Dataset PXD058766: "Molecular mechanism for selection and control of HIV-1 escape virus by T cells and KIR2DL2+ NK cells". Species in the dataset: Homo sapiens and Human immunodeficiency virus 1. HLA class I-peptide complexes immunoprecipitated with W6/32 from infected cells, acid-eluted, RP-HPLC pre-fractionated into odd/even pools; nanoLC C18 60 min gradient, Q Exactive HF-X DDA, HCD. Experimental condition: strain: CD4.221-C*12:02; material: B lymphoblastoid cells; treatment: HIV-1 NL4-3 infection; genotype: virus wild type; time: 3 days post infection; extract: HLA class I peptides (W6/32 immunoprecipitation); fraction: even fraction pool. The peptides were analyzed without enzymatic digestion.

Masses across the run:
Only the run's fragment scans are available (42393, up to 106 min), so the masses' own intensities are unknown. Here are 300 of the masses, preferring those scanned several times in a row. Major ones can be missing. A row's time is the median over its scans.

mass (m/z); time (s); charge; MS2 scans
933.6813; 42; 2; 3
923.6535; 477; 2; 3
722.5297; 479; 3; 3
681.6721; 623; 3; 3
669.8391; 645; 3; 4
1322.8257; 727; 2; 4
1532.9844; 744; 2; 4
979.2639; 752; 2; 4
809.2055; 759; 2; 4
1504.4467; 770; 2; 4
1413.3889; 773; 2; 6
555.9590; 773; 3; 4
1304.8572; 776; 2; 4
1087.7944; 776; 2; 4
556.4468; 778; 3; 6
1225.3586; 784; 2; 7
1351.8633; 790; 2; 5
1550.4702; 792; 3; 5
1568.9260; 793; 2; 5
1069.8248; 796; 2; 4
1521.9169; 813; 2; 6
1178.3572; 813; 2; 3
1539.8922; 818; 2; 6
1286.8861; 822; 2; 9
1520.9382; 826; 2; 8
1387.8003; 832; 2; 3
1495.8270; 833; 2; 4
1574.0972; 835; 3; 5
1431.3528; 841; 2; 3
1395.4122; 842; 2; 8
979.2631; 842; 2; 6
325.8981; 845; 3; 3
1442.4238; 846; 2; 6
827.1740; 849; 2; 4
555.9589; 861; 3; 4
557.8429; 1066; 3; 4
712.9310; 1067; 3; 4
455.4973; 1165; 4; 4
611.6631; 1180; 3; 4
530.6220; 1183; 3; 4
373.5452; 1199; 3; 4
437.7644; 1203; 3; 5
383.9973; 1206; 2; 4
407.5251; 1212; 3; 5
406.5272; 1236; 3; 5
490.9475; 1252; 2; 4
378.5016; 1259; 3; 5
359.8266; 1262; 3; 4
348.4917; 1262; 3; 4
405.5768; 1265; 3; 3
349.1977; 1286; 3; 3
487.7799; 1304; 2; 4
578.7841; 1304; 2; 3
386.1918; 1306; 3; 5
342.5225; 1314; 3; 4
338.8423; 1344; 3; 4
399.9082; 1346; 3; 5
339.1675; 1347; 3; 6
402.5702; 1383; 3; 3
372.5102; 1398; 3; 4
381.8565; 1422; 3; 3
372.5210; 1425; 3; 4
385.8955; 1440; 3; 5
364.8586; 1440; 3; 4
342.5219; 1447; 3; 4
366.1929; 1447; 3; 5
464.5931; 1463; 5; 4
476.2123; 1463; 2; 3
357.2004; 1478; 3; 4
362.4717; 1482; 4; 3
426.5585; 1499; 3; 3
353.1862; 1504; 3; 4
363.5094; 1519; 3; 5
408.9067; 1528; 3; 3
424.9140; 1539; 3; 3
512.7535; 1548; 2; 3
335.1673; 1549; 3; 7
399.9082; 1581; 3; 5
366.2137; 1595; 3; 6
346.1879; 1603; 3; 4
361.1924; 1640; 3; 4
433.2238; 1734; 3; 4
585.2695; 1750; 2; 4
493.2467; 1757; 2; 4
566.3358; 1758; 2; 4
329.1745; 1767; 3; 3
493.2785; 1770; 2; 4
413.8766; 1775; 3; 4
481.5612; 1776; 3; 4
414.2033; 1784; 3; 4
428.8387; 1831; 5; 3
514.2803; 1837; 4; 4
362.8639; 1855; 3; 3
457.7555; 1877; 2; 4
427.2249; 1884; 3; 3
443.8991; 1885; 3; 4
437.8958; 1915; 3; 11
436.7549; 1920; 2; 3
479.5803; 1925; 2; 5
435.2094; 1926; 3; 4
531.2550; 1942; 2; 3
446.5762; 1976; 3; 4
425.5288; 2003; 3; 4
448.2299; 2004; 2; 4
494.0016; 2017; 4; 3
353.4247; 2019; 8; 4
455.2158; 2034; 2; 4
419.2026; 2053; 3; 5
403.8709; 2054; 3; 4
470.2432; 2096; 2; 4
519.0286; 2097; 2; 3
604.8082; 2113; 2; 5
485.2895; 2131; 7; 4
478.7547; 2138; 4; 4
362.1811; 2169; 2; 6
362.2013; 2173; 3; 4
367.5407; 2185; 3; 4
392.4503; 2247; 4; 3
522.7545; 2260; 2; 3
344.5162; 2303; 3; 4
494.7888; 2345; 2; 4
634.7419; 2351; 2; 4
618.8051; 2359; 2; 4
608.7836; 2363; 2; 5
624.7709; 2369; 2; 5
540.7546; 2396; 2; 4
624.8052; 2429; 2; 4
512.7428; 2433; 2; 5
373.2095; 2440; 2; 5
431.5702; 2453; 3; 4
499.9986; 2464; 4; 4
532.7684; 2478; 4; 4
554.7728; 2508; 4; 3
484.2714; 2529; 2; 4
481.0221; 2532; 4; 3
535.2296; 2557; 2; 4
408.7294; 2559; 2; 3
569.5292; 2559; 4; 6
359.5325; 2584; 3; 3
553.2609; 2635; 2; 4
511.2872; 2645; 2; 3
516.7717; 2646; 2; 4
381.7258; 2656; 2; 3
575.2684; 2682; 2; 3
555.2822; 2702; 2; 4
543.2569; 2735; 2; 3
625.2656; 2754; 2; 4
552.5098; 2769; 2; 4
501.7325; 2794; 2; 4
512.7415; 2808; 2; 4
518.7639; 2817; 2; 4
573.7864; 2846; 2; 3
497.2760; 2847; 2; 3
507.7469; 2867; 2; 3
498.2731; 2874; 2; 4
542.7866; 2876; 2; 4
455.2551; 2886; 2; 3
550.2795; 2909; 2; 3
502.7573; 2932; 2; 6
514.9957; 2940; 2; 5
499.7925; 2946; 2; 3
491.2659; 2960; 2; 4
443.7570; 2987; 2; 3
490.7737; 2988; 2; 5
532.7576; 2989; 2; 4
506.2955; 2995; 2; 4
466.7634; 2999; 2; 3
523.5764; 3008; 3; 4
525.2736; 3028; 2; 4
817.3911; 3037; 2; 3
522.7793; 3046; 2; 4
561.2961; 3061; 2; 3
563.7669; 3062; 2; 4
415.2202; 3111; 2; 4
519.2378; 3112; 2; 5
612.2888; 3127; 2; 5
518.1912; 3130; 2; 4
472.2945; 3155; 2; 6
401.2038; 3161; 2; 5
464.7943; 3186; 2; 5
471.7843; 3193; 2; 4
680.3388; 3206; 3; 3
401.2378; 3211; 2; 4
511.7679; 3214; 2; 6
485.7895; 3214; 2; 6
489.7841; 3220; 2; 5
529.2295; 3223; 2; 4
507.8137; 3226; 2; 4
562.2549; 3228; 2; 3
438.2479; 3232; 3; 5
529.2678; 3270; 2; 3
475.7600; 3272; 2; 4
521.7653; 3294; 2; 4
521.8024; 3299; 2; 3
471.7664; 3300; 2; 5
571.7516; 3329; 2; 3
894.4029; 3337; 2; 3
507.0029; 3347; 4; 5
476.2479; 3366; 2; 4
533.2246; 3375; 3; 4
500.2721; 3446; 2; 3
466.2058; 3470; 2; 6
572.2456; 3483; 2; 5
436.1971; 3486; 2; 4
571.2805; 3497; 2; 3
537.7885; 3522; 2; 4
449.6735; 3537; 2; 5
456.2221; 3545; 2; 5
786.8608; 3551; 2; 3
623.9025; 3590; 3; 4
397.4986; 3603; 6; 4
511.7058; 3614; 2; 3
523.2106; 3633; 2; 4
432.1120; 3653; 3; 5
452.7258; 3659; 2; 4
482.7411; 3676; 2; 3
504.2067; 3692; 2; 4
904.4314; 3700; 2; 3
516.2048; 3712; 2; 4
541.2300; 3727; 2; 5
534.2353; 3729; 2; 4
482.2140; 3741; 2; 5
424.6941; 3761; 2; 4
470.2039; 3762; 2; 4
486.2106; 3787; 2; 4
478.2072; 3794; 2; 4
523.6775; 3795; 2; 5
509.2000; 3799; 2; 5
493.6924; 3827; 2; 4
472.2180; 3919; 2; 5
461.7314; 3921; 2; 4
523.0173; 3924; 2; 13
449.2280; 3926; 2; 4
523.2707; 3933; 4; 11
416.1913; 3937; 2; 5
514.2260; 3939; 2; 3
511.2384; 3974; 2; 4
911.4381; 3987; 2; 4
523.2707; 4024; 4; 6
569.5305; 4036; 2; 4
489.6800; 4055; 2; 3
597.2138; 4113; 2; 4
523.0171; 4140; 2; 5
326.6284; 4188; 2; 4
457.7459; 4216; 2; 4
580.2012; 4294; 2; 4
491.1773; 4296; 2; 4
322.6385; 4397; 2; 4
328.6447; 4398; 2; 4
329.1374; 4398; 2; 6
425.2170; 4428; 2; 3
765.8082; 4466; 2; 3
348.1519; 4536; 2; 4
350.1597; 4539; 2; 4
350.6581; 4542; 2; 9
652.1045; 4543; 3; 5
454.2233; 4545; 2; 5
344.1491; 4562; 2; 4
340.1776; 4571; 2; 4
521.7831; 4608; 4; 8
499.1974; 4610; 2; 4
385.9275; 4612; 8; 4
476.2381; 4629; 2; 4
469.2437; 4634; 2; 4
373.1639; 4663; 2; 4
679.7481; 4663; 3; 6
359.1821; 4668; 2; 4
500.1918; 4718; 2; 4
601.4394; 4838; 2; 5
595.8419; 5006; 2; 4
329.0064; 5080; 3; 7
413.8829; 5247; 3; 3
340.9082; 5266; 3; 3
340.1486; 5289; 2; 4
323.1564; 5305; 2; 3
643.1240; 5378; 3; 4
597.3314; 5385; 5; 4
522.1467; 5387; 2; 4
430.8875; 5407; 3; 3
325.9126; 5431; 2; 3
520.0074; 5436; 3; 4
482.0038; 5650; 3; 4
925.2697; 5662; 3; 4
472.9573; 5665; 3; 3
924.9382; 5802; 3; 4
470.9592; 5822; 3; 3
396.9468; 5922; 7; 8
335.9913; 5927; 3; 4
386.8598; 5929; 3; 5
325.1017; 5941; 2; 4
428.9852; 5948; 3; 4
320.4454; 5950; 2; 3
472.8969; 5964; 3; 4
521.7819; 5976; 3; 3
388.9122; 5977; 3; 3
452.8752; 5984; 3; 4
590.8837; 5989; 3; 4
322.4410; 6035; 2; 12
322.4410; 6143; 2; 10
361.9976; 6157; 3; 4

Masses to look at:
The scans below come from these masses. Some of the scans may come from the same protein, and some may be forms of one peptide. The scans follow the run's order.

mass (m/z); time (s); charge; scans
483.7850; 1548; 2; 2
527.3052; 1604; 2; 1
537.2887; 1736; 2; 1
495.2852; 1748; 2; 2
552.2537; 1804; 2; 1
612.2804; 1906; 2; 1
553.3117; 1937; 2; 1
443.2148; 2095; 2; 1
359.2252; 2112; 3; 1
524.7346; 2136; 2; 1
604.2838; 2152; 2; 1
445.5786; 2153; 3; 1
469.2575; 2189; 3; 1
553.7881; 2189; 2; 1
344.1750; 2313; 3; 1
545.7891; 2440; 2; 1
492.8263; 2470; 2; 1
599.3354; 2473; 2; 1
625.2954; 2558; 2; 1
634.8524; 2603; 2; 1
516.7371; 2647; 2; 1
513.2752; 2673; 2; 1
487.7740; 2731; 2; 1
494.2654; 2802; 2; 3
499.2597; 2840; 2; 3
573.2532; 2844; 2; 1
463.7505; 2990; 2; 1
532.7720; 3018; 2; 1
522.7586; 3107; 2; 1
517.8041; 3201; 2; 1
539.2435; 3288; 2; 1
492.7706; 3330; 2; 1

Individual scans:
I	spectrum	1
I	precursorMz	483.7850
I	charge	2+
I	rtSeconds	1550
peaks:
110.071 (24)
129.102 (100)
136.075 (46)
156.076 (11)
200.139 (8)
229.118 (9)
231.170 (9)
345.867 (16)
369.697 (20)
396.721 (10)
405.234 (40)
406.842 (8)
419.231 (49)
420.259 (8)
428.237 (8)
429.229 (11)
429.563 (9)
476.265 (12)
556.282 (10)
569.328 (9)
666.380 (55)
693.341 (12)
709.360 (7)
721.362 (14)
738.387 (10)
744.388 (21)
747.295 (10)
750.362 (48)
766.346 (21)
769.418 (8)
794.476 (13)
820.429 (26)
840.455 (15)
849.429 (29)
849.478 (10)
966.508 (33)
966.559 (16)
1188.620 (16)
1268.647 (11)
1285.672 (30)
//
What each peak is: y_6 666.380, precursor 966.559, y_7 794.476, b_8 849.478, y_2-H2O 229.118, y_5 569.328
Possible sequences:
* TAKPPPKEV	90%

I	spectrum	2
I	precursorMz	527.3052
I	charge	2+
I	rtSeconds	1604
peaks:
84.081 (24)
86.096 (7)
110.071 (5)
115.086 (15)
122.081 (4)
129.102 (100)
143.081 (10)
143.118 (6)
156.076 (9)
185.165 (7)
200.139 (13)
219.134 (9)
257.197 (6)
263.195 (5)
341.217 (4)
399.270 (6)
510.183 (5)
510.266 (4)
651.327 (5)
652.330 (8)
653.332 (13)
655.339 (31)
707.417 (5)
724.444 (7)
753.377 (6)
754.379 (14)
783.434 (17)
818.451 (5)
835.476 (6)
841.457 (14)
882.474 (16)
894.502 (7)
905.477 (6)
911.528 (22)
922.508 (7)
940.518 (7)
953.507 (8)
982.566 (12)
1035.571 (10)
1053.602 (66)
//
What each peak is: precursor 1053.602, y_6 655.339, imm(K-NH3) 84.081, y_8 911.528, y_7 783.434, a_2 115.086, y_9 982.566, b_2 143.081, y_2 219.134, y_8-NH3 894.502, imm(L/I) 86.096, b_9 922.508, b_9-NH3 905.477, b_8 835.476, b_4 399.270, b_7 707.417, b_8-NH3 818.451
Possible sequences:
* AAKKPPNQSL	99%

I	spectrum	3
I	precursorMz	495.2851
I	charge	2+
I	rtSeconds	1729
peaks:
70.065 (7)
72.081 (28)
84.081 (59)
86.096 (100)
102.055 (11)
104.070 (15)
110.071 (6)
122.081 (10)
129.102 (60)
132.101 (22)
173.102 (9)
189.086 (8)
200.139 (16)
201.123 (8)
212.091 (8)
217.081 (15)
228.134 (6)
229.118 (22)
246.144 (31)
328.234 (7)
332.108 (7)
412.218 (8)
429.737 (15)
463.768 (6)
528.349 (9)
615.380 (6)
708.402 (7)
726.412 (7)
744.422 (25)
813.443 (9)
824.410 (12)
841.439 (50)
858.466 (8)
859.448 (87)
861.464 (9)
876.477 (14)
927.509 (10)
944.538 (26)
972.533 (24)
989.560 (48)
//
What each peak is: imm(L/I) 86.096, imm(K-NH3) 84.081, b_8-NH3 841.439, precursor 989.560, y_2 246.144, imm(V) 72.081, b_7 744.422, y_1 132.101, y_2-NH3 229.118, b_2 200.139, int. SE 217.081, b_8^2 429.737, imm(E) 102.055, b_5 528.349, y_8 861.464, b_8 858.466, int. TV 201.123, int. SE-CO 189.086, b_3 328.234, b_7-H2O 726.412, y_2-H2O 228.134, b_6 615.380
Possible sequences:
* KAKTVSENL	99%

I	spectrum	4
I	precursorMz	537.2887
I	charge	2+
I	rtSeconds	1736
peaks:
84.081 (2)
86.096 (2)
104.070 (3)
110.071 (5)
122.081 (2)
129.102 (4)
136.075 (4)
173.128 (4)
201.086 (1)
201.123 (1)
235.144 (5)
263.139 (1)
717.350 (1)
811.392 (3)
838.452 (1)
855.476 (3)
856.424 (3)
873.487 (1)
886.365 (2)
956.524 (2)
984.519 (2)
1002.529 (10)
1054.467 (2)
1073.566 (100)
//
What each peak is: precursor 1073.566, a_2 173.128, b_7 855.476, y_7-NH3 856.424, imm(L/I) 86.096, b_8 984.519, a_8 956.524, b_7-NH3 838.452, y_6 717.350, b_2 201.123, y_2-H2O 201.086
Possible sequences:
* SIRENVREA	90%

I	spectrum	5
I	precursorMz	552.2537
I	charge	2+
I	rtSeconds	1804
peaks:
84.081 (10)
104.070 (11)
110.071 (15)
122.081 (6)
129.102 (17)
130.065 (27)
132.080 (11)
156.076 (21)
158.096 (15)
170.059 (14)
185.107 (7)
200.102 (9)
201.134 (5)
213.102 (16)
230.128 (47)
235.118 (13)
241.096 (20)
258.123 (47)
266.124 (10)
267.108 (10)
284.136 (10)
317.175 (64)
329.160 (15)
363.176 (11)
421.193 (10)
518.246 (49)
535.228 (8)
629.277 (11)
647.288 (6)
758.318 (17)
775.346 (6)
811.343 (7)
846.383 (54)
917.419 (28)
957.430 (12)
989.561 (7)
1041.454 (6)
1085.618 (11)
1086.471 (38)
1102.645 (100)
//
What each peak is: y_7 846.383, y_4 518.246, b_2 258.123, a_2 230.128, y_8 917.419, y_6-NH3 758.318, b_3 329.160, y_5-H2O 629.277, y_6 775.346, y_5 647.288
Possible sequences:
* WAAQEQELE	98%

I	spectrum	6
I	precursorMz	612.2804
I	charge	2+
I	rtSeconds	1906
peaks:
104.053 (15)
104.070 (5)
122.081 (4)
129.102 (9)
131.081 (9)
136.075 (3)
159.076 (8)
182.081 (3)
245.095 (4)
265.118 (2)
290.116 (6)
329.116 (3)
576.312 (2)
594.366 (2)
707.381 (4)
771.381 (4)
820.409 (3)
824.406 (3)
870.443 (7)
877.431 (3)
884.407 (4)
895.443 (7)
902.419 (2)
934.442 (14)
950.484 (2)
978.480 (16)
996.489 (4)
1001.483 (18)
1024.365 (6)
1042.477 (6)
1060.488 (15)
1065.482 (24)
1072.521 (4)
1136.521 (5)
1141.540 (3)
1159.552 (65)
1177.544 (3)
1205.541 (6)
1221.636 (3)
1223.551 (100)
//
What each peak is: precursor 1223.551, y_8 1065.482, y_8-CH4SO 1001.483, b_9-CH4SO 978.480, imm(M) 104.053, y_7 934.442, a_2 131.081, b_2 159.076, y_7-CH4SO 870.443, b_8 895.443, b_9 1042.477, b_3 290.116, y_9 1136.521, y_6 771.381, y_6-CH4SO 707.381, y_9-CH4SO 1072.521, b_8-H2O 877.431, imm(Y) 136.075, b_7 824.406, y_2 329.116, y_1 182.081, y_2-CH4SO 265.118
Possible sequences:
* SAMYSRKAM(+15.99)Y	99%

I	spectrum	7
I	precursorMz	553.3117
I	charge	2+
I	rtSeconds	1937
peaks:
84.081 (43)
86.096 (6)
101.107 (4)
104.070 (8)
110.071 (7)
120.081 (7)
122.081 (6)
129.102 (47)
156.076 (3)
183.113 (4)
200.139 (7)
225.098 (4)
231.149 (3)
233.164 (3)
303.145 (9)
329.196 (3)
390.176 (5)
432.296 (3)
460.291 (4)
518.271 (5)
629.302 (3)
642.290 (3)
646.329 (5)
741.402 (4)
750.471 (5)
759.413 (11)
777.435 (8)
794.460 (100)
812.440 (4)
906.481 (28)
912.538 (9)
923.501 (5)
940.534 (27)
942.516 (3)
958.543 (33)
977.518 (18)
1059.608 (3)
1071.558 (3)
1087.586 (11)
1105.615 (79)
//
What each peak is: precursor 1105.615, imm(K-NH3) 84.081, y_7 906.481, b_8 940.534, y_8 977.518, y_6 759.413, y_2 303.145, a_8 912.538, imm(H) 110.071, b_2 200.139, imm(F) 120.081, imm(L/I) 86.096, y_3 390.176, y_5 646.329, y_4 518.271, b_8-NH3 923.501, b_4 460.291, a_1 101.107, y_6-H2O 741.402, b_2-NH3 183.113, y_5-NH3 629.302, a_4 432.296, b_3-H2O 329.196
Possible sequences:
* KAFIQKSHF	99%

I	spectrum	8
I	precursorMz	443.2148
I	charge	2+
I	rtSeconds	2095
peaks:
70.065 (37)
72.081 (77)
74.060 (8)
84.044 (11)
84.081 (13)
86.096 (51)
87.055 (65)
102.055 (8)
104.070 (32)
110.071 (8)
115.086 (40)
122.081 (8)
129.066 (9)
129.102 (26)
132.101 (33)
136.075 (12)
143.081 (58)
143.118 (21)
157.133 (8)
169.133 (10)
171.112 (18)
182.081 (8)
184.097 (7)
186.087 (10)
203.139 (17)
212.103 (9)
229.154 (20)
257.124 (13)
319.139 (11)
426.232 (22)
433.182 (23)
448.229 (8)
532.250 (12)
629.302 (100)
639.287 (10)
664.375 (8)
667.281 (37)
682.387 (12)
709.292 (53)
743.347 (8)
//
What each peak is: y_6 629.302, imm(V) 72.081, imm(N) 87.055, b_2 143.081, a_2 115.086, imm(P) 70.065, y_4 433.182, b_3 257.124, imm(Y) 136.075, y_5 532.250, y_2 319.139, int. AN 186.087, int. NP 212.103, y_1 182.081, imm(H) 110.071, int. PVGGH 448.229, y_7 743.347
Possible sequences:
* AANPVGGHY	99%

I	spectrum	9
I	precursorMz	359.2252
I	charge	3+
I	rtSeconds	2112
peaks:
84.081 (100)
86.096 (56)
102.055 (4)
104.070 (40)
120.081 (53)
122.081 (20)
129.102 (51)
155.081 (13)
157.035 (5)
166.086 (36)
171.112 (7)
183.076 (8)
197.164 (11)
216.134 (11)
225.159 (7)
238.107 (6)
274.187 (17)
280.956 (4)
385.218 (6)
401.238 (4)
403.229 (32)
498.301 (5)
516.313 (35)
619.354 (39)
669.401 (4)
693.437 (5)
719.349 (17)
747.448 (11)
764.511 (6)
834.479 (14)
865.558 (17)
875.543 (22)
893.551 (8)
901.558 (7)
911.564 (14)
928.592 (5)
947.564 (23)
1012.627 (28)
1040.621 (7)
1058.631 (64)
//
What each peak is: imm(K-NH3) 84.081, imm(L/I) 86.096, imm(F) 120.081, y_5 619.354, y_1 166.086, y_8 947.564, y_7 834.479, y_6 747.448, b_8-NH3 893.551, b_2-NH3 225.159, b_6-NH3 693.437
Possible sequences:
* KLSKPRVTF	99%

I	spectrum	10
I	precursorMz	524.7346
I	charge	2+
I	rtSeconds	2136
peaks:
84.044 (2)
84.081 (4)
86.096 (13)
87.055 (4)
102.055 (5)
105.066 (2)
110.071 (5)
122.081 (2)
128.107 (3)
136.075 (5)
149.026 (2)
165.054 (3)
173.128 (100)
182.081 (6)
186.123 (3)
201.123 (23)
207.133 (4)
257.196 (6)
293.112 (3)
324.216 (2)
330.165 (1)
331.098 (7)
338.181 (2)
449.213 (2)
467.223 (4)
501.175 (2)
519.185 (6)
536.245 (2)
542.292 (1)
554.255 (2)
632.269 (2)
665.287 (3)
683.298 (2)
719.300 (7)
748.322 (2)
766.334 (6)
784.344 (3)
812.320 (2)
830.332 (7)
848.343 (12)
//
What each peak is: a_2 173.128, b_2 201.123, imm(L/I) 86.096, y_7 848.343, y_6 719.300, y_7-H2O 830.332, y_4 519.185, imm(H) 110.071, imm(E) 102.055, int. ESIH 467.223, y_7-CH4SO 784.344, int. SIH 338.181, imm(E-H2O) 84.044, y_5 632.269, y_4-H2O 501.175, b_3 330.165
Possible sequences:
* SIESIHSEM(+15.99)	99%

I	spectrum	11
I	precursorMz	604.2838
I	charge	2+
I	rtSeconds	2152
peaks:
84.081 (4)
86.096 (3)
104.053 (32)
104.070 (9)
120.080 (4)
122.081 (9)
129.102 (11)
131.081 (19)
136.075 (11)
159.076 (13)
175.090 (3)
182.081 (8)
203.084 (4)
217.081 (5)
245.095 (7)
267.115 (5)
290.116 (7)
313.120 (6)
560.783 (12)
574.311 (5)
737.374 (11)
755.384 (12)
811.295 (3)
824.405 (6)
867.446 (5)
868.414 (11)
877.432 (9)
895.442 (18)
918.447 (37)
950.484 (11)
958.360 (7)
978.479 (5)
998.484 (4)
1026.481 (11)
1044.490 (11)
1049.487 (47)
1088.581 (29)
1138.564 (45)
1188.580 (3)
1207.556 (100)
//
Compared with scan 6, the neutral mass is about 15.99 Da lighter. Recurring here: scan 6's b_2, b_3, b_7, b_8 and y_1. Moved by the same mass: scan 6's b_9 to 1026.481, y_2 to 313.120, y_6 to 755.384, y_7 to 918.447, y_8 to 1049.487.
What each peak is: precursor 1207.556, y_8 1049.487, y_7 918.447, imm(M) 104.053, a_2 131.081, b_8 895.442, b_2 159.076, y_6 755.384, y_6-H2O 737.374, imm(Y) 136.075, b_9 1026.481, b_8-H2O 877.432, y_1 182.081, b_3 290.116, b_7 824.405, y_2 313.120, a_8 867.446, imm(K-NH3) 84.081, a_9 998.484, int. AM 203.084, int. AM-CO 175.090
Possible sequences:
* SAMYSRKAMY	99%

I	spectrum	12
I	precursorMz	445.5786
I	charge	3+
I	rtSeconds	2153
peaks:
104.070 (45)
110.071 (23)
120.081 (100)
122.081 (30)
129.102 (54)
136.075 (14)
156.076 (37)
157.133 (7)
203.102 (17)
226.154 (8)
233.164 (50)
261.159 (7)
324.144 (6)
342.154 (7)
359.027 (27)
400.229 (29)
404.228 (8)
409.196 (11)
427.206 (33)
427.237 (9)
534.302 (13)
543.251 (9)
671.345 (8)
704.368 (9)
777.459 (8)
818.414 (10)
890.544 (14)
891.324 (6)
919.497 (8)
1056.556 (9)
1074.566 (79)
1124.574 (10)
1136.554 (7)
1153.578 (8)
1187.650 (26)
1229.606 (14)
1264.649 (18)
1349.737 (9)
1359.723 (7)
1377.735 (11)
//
What each peak is: imm(F) 120.081, y_10 1074.566, a_2 233.164, y_1 156.076, y_11 1187.650, imm(H) 110.071, y_7 818.414, y_5 543.251, y_10-H2O 1056.556, int. GAKF 404.228, y_6 671.345, b_2 261.159
Possible sequences:
* FLGAKFKTSAQH	99%

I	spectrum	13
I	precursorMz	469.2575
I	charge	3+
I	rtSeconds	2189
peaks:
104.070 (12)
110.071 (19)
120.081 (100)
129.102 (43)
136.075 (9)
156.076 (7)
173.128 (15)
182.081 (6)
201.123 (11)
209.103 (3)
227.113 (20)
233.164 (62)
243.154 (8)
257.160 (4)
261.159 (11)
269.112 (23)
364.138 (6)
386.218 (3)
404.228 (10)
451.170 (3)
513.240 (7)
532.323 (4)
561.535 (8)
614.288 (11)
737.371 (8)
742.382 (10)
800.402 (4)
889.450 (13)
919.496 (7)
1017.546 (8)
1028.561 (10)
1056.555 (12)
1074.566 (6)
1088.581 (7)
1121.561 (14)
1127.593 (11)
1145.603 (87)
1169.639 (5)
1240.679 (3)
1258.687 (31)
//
Relative to scan 12, this peptide measures about 71.04 Da heavier. The peaks in common include that scan's b_2. Moved by the same mass: scan 12's y_1 to 227.113 (y_2 here), y_5 to 614.288 (y_6 here), y_6 to 742.382 (y_7 here), y_7 to 889.450 (y_8 here), y_10 to 1145.603 (y_11 here).
What each peak is: imm(F) 120.081, y_11 1145.603, a_2 233.164, y_12 1258.687, y_2 227.113, imm(H) 110.071, y_8 889.450, y_6 614.288, b_2 261.159, y_11-H2O 1127.593, y_7 742.382, int. GAKF 404.228, y_9 1017.546, y_5 513.240, y_10 1088.581, int. GAK 257.160, y_2-H2O 209.103, y_12-H2O 1240.679
Possible sequences:
* FLGAKFKTSAQHA	99%

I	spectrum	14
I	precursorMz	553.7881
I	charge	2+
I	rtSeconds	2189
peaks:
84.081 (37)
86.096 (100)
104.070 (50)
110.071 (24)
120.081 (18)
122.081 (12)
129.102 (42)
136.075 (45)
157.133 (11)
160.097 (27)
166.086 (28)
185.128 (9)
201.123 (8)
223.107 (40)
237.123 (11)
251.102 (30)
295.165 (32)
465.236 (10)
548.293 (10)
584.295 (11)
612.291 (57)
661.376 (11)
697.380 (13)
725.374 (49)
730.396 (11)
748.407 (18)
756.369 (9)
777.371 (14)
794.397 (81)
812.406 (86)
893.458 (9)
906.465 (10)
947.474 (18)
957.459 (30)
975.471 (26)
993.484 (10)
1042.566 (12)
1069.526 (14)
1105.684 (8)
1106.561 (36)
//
What each peak is: imm(L/I) 86.096, b_7 812.406, b_7-H2O 794.397, b_5 612.291, b_6 725.374, imm(Y) 136.075, int. SY-CO 223.107, imm(K-NH3) 84.081, precursor 1106.561, y_2 295.165, b_8-H2O 957.459, int. SY 251.102, b_8 975.471, imm(H) 110.071, a_8 947.474, b_7-CH4SO 748.407, a_6 697.380, a_5 584.295, b_6-CH4SO 661.376, b_5-CH4SO 548.293, int. IS 201.123
Possible sequences:
* KAM(+15.99)QHISYL	99%

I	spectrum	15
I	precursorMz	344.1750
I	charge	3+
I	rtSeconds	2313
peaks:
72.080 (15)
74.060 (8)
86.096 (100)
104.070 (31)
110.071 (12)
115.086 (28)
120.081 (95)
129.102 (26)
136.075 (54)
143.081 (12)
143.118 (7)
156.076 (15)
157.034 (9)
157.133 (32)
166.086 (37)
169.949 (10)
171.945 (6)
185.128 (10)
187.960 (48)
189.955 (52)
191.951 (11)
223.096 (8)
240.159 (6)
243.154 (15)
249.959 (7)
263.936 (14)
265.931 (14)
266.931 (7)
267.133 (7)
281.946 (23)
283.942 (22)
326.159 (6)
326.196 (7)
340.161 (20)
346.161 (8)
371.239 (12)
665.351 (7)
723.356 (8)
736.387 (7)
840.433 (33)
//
What each peak is: imm(L/I) 86.096, imm(F) 120.081, imm(Y) 136.075, y_1 166.086, int. AI-CO 157.133, a_2 115.086, imm(H) 110.071, b_2 143.081, int. AI 185.128, imm(T) 74.060, int. AHH 346.161, y_2 267.133
Possible sequences:
* AAIAHHYTF	90%

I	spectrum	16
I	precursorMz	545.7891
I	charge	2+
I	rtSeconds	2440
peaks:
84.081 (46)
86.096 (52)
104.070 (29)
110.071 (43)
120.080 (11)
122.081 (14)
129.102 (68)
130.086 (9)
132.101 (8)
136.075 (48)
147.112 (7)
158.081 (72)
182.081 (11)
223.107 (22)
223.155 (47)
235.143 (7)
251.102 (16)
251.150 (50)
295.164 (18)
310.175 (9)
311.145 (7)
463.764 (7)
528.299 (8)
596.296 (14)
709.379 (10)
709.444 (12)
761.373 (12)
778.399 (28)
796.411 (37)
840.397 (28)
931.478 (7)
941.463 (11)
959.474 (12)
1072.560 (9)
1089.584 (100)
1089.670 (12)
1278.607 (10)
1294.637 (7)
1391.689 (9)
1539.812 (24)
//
Against scan 14, the neutral mass is about 16.00 Da lighter. Recurring here: scan 14's y_2. Moved by the same mass: that scan's b_5 to 596.296, b_6 to 709.379, b_7 to 796.411, b_8 to 959.474.
What each peak is: imm(L/I) 86.096, imm(Y) 136.075, imm(K-NH3) 84.081, imm(H) 110.071, b_7 796.411, b_7-H2O 778.399, y_2 295.164, b_5 596.296, b_8 959.474, b_8-H2O 941.463, b_6 709.379, y_1 132.101, a_8 931.478
Possible sequences:
* KAMQHISYL	99%

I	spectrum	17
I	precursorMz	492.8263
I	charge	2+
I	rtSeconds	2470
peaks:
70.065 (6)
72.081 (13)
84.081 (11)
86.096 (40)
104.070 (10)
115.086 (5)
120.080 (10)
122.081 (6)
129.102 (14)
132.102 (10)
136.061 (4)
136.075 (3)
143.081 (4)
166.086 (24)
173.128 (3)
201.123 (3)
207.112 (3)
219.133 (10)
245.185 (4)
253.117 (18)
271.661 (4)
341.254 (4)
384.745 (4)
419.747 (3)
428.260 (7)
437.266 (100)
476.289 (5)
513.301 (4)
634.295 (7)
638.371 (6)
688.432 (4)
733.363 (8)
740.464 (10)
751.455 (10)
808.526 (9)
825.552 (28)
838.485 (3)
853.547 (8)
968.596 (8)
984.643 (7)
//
What each peak is: imm(L/I) 86.096, a_8 825.552, imm(V) 72.081, imm(K-NH3) 84.081, b_7 740.464, y_1 132.102, b_8 853.547, precursor 984.643, y_2 245.185, b_3 341.254
Possible sequences:
* KVIKEAAIL	60%
* KVIGTIQIL	25%
The fragments do not clearly separate these candidates.

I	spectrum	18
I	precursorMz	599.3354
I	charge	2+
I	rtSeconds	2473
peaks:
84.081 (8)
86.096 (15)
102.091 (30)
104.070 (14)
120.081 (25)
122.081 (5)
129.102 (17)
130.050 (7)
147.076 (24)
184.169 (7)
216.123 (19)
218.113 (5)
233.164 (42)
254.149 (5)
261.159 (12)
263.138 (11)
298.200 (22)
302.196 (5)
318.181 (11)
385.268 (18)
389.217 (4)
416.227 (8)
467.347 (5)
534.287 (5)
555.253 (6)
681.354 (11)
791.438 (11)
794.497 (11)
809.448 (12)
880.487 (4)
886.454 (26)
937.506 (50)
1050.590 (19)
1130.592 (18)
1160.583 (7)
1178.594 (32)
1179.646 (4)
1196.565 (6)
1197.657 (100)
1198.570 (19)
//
Against scan 12, this peptide measures about 137.06 Da lighter. Shared peaks include that scan's b_2. Moved by the same mass: scan 12's y_6 to 534.287 (y_5 here), y_7 to 681.354 (y_6 here), y_10 to 937.506 (y_9 here), y_11 to 1050.590 (y_10 here).
What each peak is: precursor 1197.657, y_9 937.506, a_2 233.164, imm(F) 120.081, y_1 147.076, y_10 1050.590, imm(L/I) 86.096, b_2 261.159, y_7 809.448, y_7-H2O 791.438, b_3 318.181, y_6 681.354, imm(K-NH3) 84.081, y_1-NH3 130.050, y_2 218.113, y_5 534.287, y_8 880.487, b_4 389.217
Possible sequences:
* FLGAKFKTSAQ	99%

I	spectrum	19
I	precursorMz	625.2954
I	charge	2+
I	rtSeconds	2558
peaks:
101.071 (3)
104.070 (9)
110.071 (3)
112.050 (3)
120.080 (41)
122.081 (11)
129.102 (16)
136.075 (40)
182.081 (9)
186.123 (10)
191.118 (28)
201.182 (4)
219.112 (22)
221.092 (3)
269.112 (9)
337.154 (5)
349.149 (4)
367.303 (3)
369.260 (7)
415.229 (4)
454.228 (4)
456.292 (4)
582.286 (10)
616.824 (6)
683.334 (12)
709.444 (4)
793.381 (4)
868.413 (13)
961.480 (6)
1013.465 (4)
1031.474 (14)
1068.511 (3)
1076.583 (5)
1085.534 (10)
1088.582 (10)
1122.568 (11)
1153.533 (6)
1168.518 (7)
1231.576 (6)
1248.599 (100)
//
What each peak is: imm(F) 120.080, imm(Y) 136.075, a_2 191.118, b_2 219.112, y_10 1031.474, y_9 868.413, y_7 683.334, int. GK 186.123, y_6 582.286, y_2 269.112, y_1 182.081, int. YGQ 349.149, y_8-H2O 793.381, y_10-H2O 1013.465, y_4 454.228, imm(Q) 101.071, int. YG 221.092, b_11 1068.511
Possible sequences:
* FAYGQTGAGKSY	99%

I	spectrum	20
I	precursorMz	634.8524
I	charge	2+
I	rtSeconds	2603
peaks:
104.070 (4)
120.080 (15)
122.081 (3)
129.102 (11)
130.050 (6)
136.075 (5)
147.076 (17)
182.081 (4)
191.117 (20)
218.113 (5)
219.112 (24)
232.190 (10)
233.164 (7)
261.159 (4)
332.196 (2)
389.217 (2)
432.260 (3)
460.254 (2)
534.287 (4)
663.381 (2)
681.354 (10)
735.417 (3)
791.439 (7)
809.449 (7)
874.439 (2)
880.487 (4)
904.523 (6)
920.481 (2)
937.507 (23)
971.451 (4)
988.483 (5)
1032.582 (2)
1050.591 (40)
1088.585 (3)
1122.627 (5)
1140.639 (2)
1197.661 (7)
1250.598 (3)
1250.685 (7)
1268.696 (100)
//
Against scan 18, the neutral mass is about 71.03 Da heavier. Recurring here: that scan's y_1, y_2, y_5, y_6, y_7, y_8, y_9 and y_10. Shifted by that mass: that scan's b_2 to 332.196 (b_3 here), b_3 to 389.217 (b_4 here), b_4 to 460.254 (b_5 here).
What each peak is: precursor 1268.696, y_10 1050.591, b_2 219.112, y_9 937.507, a_2 191.117, y_1 147.076, imm(F) 120.080, y_6 681.354, y_7-H2O 791.439, y_11 1197.661, y_7 809.449, int. FL-CO 233.164, y_1-NH3 130.050, y_2 218.113, b_11 1122.627, y_8 880.487, y_5 534.287, int. FL 261.159, b_8^2 432.260, b_7 735.417, b_5 460.254, b_3 332.196, b_4 389.217, y_10-H2O 1032.582, y_9-NH3 920.481
Possible sequences:
* AFLGAKFKTSAQ	99%

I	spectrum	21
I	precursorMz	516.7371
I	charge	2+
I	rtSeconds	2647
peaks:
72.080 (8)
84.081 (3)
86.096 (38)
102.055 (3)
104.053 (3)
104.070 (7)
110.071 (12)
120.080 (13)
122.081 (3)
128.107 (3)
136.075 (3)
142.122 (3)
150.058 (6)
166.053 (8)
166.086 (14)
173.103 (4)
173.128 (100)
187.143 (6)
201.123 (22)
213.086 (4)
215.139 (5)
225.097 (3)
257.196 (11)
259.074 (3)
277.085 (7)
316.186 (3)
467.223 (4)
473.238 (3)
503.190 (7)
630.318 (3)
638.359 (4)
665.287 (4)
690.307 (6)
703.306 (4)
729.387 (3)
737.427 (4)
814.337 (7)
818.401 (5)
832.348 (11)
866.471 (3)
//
Relative to scan 10, the neutral mass is about 15.99 Da lighter. The peaks in common include that scan's b_2. Moved by the same mass: that scan's y_4 to 503.190, y_6 to 703.306, y_7 to 832.348.
What each peak is: a_2 173.128, imm(L/I) 86.096, b_2 201.123, imm(H) 110.071, y_7 832.348, y_7-H2O 814.337, y_4 503.190, y_1 150.058, int. ESIH 467.223, y_6 703.306, imm(E) 102.055, imm(M) 104.053, int. HS 225.097
Possible sequences:
* SIESIHSEM	98%

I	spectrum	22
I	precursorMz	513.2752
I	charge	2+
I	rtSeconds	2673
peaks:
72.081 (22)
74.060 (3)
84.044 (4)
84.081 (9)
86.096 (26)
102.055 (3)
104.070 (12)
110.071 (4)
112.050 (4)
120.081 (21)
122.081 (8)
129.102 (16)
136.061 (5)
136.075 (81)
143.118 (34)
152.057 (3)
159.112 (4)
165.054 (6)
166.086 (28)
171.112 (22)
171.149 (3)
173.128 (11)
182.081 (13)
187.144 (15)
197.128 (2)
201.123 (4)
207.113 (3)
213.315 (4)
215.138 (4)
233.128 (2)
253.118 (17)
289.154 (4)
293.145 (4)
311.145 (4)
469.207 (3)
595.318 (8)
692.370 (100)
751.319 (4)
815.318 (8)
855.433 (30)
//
What each peak is: y_6 692.370, imm(Y) 136.075, a_2 143.118, y_7 855.433, imm(V) 72.081, b_2 171.112, y_2 253.118, y_1 182.081, y_5 595.318, y_5-H2O^2 289.154, int. PV 197.128
Possible sequences:
* AVYPVRSAY	90%

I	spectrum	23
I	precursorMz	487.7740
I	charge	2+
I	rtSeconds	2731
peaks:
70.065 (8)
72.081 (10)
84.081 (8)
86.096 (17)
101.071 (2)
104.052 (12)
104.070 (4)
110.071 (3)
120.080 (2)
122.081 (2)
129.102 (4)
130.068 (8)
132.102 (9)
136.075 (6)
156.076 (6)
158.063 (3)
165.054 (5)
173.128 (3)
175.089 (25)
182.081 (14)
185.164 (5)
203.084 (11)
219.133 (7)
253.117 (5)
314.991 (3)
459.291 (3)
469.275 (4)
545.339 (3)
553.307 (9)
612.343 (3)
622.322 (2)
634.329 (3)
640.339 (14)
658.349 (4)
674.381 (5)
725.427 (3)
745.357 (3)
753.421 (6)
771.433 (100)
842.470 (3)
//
What each peak is: imm(L/I) 86.096, imm(V) 72.081, y_1 156.076, a_2 185.164, imm(H) 110.071, y_5 634.329, y_6-NH3 745.357, imm(Q) 101.071
Possible sequences:
* VIQHVLEH	85%

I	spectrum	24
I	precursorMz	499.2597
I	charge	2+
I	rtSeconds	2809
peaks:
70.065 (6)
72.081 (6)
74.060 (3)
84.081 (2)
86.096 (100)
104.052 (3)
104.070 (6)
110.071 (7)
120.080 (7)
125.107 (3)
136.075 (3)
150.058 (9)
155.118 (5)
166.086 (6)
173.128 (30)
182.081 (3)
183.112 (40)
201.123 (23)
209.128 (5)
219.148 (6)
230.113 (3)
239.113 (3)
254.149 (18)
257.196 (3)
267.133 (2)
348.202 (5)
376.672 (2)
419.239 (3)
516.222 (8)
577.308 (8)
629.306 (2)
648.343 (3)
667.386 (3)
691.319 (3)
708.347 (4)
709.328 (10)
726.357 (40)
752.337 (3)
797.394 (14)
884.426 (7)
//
What each peak is: imm(L/I) 86.096, b_2-H2O 183.112, y_6 726.357, a_2 173.128, b_2 201.123, b_3-H2O 254.149, y_7 797.394, y_6-NH3 709.328, y_1 150.058, y_4 516.222, int. PIHTQ 577.308, y_8 884.426, imm(H) 110.071, imm(P) 70.065, int. PIH 348.202, y_6-H2O 708.347, imm(M) 104.052, int. HT 239.113, int. TQ 230.113, int. APIH 419.239, imm(T) 74.060, y_5 629.306
Possible sequences:
* LSAPIHTQM	99%

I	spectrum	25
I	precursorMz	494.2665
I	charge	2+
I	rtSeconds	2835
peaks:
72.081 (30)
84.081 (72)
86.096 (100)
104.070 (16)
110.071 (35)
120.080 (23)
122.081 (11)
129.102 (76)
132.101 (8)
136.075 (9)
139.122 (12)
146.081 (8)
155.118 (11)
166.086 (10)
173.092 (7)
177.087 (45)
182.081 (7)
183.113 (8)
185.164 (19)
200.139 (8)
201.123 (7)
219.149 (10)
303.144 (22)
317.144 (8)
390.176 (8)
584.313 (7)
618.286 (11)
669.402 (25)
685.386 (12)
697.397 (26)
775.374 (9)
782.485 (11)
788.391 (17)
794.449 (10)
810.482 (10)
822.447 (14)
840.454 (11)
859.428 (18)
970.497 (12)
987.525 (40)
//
What each peak is: imm(L/I) 86.096, imm(K-NH3) 84.081, precursor 987.525, y_8 859.428, y_7 788.391, y_5 618.286, y_1 132.101, b_2-NH3 183.113, b_2 200.139
Possible sequences:
* KAGLDNWAL	80%
* KAEKVEFH	5%
The fragments do not clearly separate these candidates.

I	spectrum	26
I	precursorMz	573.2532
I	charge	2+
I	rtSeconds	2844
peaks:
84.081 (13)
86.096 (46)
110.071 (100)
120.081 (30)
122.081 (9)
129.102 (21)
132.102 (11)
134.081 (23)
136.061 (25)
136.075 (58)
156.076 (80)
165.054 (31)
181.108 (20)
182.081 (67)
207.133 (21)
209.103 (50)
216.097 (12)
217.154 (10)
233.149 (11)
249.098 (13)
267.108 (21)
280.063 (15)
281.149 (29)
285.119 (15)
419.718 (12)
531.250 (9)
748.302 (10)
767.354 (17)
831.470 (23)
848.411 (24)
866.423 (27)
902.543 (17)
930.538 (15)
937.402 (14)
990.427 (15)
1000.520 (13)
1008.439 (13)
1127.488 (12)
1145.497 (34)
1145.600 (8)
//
What each peak is: imm(H) 110.071, y_1 156.076, imm(Y) 136.075, b_2 209.103, imm(L/I) 86.096, precursor 1145.497, imm(F) 120.081, y_2-H2O 267.108, a_2 181.108, b_8 990.427, y_2 285.119, y_7 937.402, y_8 1008.439, b_6 748.302
Possible sequences:
* HAYDNFLEH	99%

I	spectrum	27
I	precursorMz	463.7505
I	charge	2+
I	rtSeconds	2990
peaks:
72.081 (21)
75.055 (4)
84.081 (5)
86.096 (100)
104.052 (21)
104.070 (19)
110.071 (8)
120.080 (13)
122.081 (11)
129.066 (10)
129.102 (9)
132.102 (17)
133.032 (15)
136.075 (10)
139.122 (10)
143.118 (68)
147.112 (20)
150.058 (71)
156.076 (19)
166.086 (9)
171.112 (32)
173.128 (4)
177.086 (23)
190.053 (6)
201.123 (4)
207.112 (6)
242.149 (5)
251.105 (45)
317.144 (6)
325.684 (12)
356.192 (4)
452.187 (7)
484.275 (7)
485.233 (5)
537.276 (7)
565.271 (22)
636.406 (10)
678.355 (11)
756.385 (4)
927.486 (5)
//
What each peak is: imm(L/I) 86.096, a_2 143.118, b_2 171.112, y_1 156.076, imm(H) 110.071, y_4 485.233, b_3 242.149, y_7 756.385, y_3 356.192
Possible sequences:
* GIASIESIH	99%

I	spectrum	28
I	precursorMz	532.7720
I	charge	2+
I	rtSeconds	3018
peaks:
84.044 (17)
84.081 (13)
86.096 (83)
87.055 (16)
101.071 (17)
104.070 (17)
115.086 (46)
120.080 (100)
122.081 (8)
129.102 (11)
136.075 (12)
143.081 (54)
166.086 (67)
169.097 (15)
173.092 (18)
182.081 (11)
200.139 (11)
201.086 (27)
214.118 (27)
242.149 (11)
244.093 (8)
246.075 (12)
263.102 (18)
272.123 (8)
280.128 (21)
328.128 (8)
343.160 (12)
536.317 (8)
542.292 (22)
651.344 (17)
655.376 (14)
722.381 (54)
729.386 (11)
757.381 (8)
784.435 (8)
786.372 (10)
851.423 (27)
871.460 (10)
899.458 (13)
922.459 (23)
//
What each peak is: imm(F) 120.080, imm(L/I) 86.096, y_1 166.086, b_2 143.081, y_6 722.381, a_2 115.086, int. AE 201.086, y_7 851.423, b_3 214.118, y_8 922.459, int. AE-CO 173.092, y_5 651.344, imm(E-H2O) 84.044, b_9 899.458, b_4 343.160, a_9 871.460, b_8 786.372, y_4 536.317, int. AAE 272.123
Possible sequences:
* AAAEADRTLF	99%

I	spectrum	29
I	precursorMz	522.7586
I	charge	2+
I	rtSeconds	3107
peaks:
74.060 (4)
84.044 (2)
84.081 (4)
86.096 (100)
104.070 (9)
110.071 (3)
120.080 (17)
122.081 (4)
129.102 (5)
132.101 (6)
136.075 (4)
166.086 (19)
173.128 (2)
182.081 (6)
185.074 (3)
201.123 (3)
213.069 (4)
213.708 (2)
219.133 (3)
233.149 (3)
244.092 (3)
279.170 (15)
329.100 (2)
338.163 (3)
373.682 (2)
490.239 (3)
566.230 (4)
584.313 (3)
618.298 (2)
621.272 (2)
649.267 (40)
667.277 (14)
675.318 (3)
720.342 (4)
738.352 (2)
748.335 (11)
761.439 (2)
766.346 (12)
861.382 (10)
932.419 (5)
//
What each peak is: imm(L/I) 86.096, b_6-H2O 649.267, y_1 166.086, imm(F) 120.080, y_2 279.170, b_6 667.277, b_7 766.346, b_7-H2O 748.335, imm(T) 74.060, b_5 566.230, int. TV 201.123, int. DQ 244.092, imm(H) 110.071, imm(Q-NH3) 84.044, a_7 738.352, int. TV-CO 173.128
Possible sequences:
* HANDQTVIF	98%

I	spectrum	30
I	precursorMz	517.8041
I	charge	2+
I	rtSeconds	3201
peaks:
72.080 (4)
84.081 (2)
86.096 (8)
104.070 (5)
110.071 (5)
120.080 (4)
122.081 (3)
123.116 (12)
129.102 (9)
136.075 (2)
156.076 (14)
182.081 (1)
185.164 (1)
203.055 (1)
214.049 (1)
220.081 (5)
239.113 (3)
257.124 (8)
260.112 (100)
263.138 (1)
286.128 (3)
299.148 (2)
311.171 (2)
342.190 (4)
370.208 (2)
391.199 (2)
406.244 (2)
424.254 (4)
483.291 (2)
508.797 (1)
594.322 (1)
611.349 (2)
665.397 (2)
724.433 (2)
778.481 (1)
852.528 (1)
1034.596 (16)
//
What each peak is: precursor 1034.596, y_1 156.076, imm(L/I) 86.096, y_2 257.124, imm(H) 110.071, b_4 424.254, y_2-H2O 239.113, imm(K-NH3) 84.081, y_6 724.433, y_4 483.291, b_4-H2O 406.244, b_6 665.397, y_3 370.208, b_3 311.171, y_5 611.349, y_7 852.528, y_5-NH3 594.322, b_7 778.481, precursor-H2O^2 508.797
Possible sequences:
* (-17.03)-QAKLQLITH	99%

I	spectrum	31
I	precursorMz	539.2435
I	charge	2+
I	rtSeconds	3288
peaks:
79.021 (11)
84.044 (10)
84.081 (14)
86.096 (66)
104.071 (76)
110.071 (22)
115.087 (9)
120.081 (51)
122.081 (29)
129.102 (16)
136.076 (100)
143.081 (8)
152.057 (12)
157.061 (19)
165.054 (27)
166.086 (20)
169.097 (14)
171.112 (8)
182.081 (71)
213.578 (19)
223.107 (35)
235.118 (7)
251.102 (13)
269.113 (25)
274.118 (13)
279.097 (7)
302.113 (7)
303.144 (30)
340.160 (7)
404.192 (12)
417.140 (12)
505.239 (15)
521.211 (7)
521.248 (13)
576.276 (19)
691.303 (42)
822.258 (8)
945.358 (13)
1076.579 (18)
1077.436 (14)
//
What each peak is: no ion series assigned
Possible sequences: unassigned

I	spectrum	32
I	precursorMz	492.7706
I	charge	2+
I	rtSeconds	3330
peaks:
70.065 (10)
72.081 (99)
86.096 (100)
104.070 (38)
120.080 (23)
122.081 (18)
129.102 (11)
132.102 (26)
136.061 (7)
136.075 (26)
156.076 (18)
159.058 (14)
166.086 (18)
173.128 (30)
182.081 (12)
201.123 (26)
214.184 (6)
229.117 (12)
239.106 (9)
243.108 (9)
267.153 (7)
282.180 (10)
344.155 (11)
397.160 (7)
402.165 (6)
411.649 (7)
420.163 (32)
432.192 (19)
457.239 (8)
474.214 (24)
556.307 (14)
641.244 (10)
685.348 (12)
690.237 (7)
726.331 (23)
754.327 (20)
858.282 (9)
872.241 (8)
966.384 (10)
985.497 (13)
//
What each peak is: imm(L/I) 86.096, imm(V) 72.081, a_2 173.128, b_2 201.123, y_1 156.076, y_5 556.307, int. VE 229.117, y_6 685.348, y_3 344.155, b_3-H2O 282.180, y_2 243.108, y_4 457.239
Possible sequences:
* LSVEVLTSH	99%

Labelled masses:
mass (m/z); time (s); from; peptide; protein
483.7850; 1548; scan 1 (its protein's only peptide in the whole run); TAKPPPKEV; RTL9 (rests on one peptide)
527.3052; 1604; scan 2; AAKKPPNQSL; MIDEAS
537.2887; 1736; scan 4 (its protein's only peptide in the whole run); SIRENVREA; SLC4A7 (rests on one peptide)
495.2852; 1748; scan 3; KAKTVSENL; MCM8
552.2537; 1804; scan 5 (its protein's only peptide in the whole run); WAAQEQELE; CCDC22 (rests on one peptide)
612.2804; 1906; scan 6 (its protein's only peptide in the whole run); SAMYSRKAM(+15.99)Y; RPL6 (rests on one peptide)
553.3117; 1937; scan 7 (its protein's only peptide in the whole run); KAFIQKSHF; ZNF41 (rests on one peptide)
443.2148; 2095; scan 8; AANPVGGHY; MCM8
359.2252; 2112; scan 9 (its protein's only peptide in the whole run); KLSKPRVTF; MIIP (rests on one peptide)
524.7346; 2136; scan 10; SIESIHSEM(+15.99); RNF19A
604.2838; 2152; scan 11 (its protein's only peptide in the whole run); SAMYSRKAMY; RPL6 (rests on one peptide)
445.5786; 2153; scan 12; FLGAKFKTSAQH; CXCR4
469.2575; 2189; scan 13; FLGAKFKTSAQHA; CXCR4
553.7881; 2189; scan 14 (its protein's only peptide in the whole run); KAM(+15.99)QHISYL; CLSTN1 (rests on one peptide)
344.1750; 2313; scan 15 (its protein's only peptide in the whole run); AAIAHHYTF; TMEM184C (rests on one peptide)
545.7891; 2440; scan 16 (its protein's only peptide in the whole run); KAMQHISYL; CLSTN1 (rests on one peptide)
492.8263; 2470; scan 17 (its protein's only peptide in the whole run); KVIKEAAIL (uncertain); NIBAN1, if the peptide is right (rests on one peptide)
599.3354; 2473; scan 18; FLGAKFKTSAQ; CXCR4
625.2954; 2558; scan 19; FAYGQTGAGKSY; KIF1C (or a close relative)
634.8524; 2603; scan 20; AFLGAKFKTSAQ; CXCR4
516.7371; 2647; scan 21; SIESIHSEM; RNF19A
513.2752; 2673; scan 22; AVYPVRSAY; FAM168B
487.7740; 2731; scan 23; VIQHVLEH; PUM1 (or a close relative)
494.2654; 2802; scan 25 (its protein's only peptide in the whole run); KAGLDNWAL (uncertain); MYO3A, if the peptide is right (rests on one peptide)
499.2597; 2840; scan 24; LSAPIHTQM; KNL1
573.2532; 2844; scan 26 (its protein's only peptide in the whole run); HAYDNFLEH; TOM1L1 (rests on one peptide)
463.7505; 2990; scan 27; GIASIESIH; RNF19A
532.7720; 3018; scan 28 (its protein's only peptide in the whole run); AAAEADRTLF; RBM7 (rests on one peptide)
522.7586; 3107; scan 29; HANDQTVIF; KNL1
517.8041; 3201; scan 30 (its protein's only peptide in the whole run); (-17.03)-QAKLQLITH; AVL9 (rests on one peptide)
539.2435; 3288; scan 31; not assigned; -
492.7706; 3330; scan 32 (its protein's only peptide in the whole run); LSVEVLTSH; HUWE1 (rests on one peptide)

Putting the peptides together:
- Scans 3 and 8: 2 peptides of DNA helicase MCM8 (MCM8, Q9UJA3). These scans cover residues 559-567 and 569-577 of its 840 residues.
- Scans 10, 21 and 27: 2 peptides of E3 ubiquitin-protein ligase RNF19A (RNF19A, Q9NV58). These scans cover residues 90-101 of its 838 residues.
- Scans 12, 13, 18 and 20: 4 peptides of C-X-C chemokine receptor type 4 (CXCR4, P61073). These scans cover residues 303-316 of its 352 residues.
- Scans 24 and 29: 2 peptides of Outer kinetochore KNL1 complex subunit KNL1 (KNL1, Q8NG31). These scans cover residues 139-147 and 163-171 of its 2342 residues.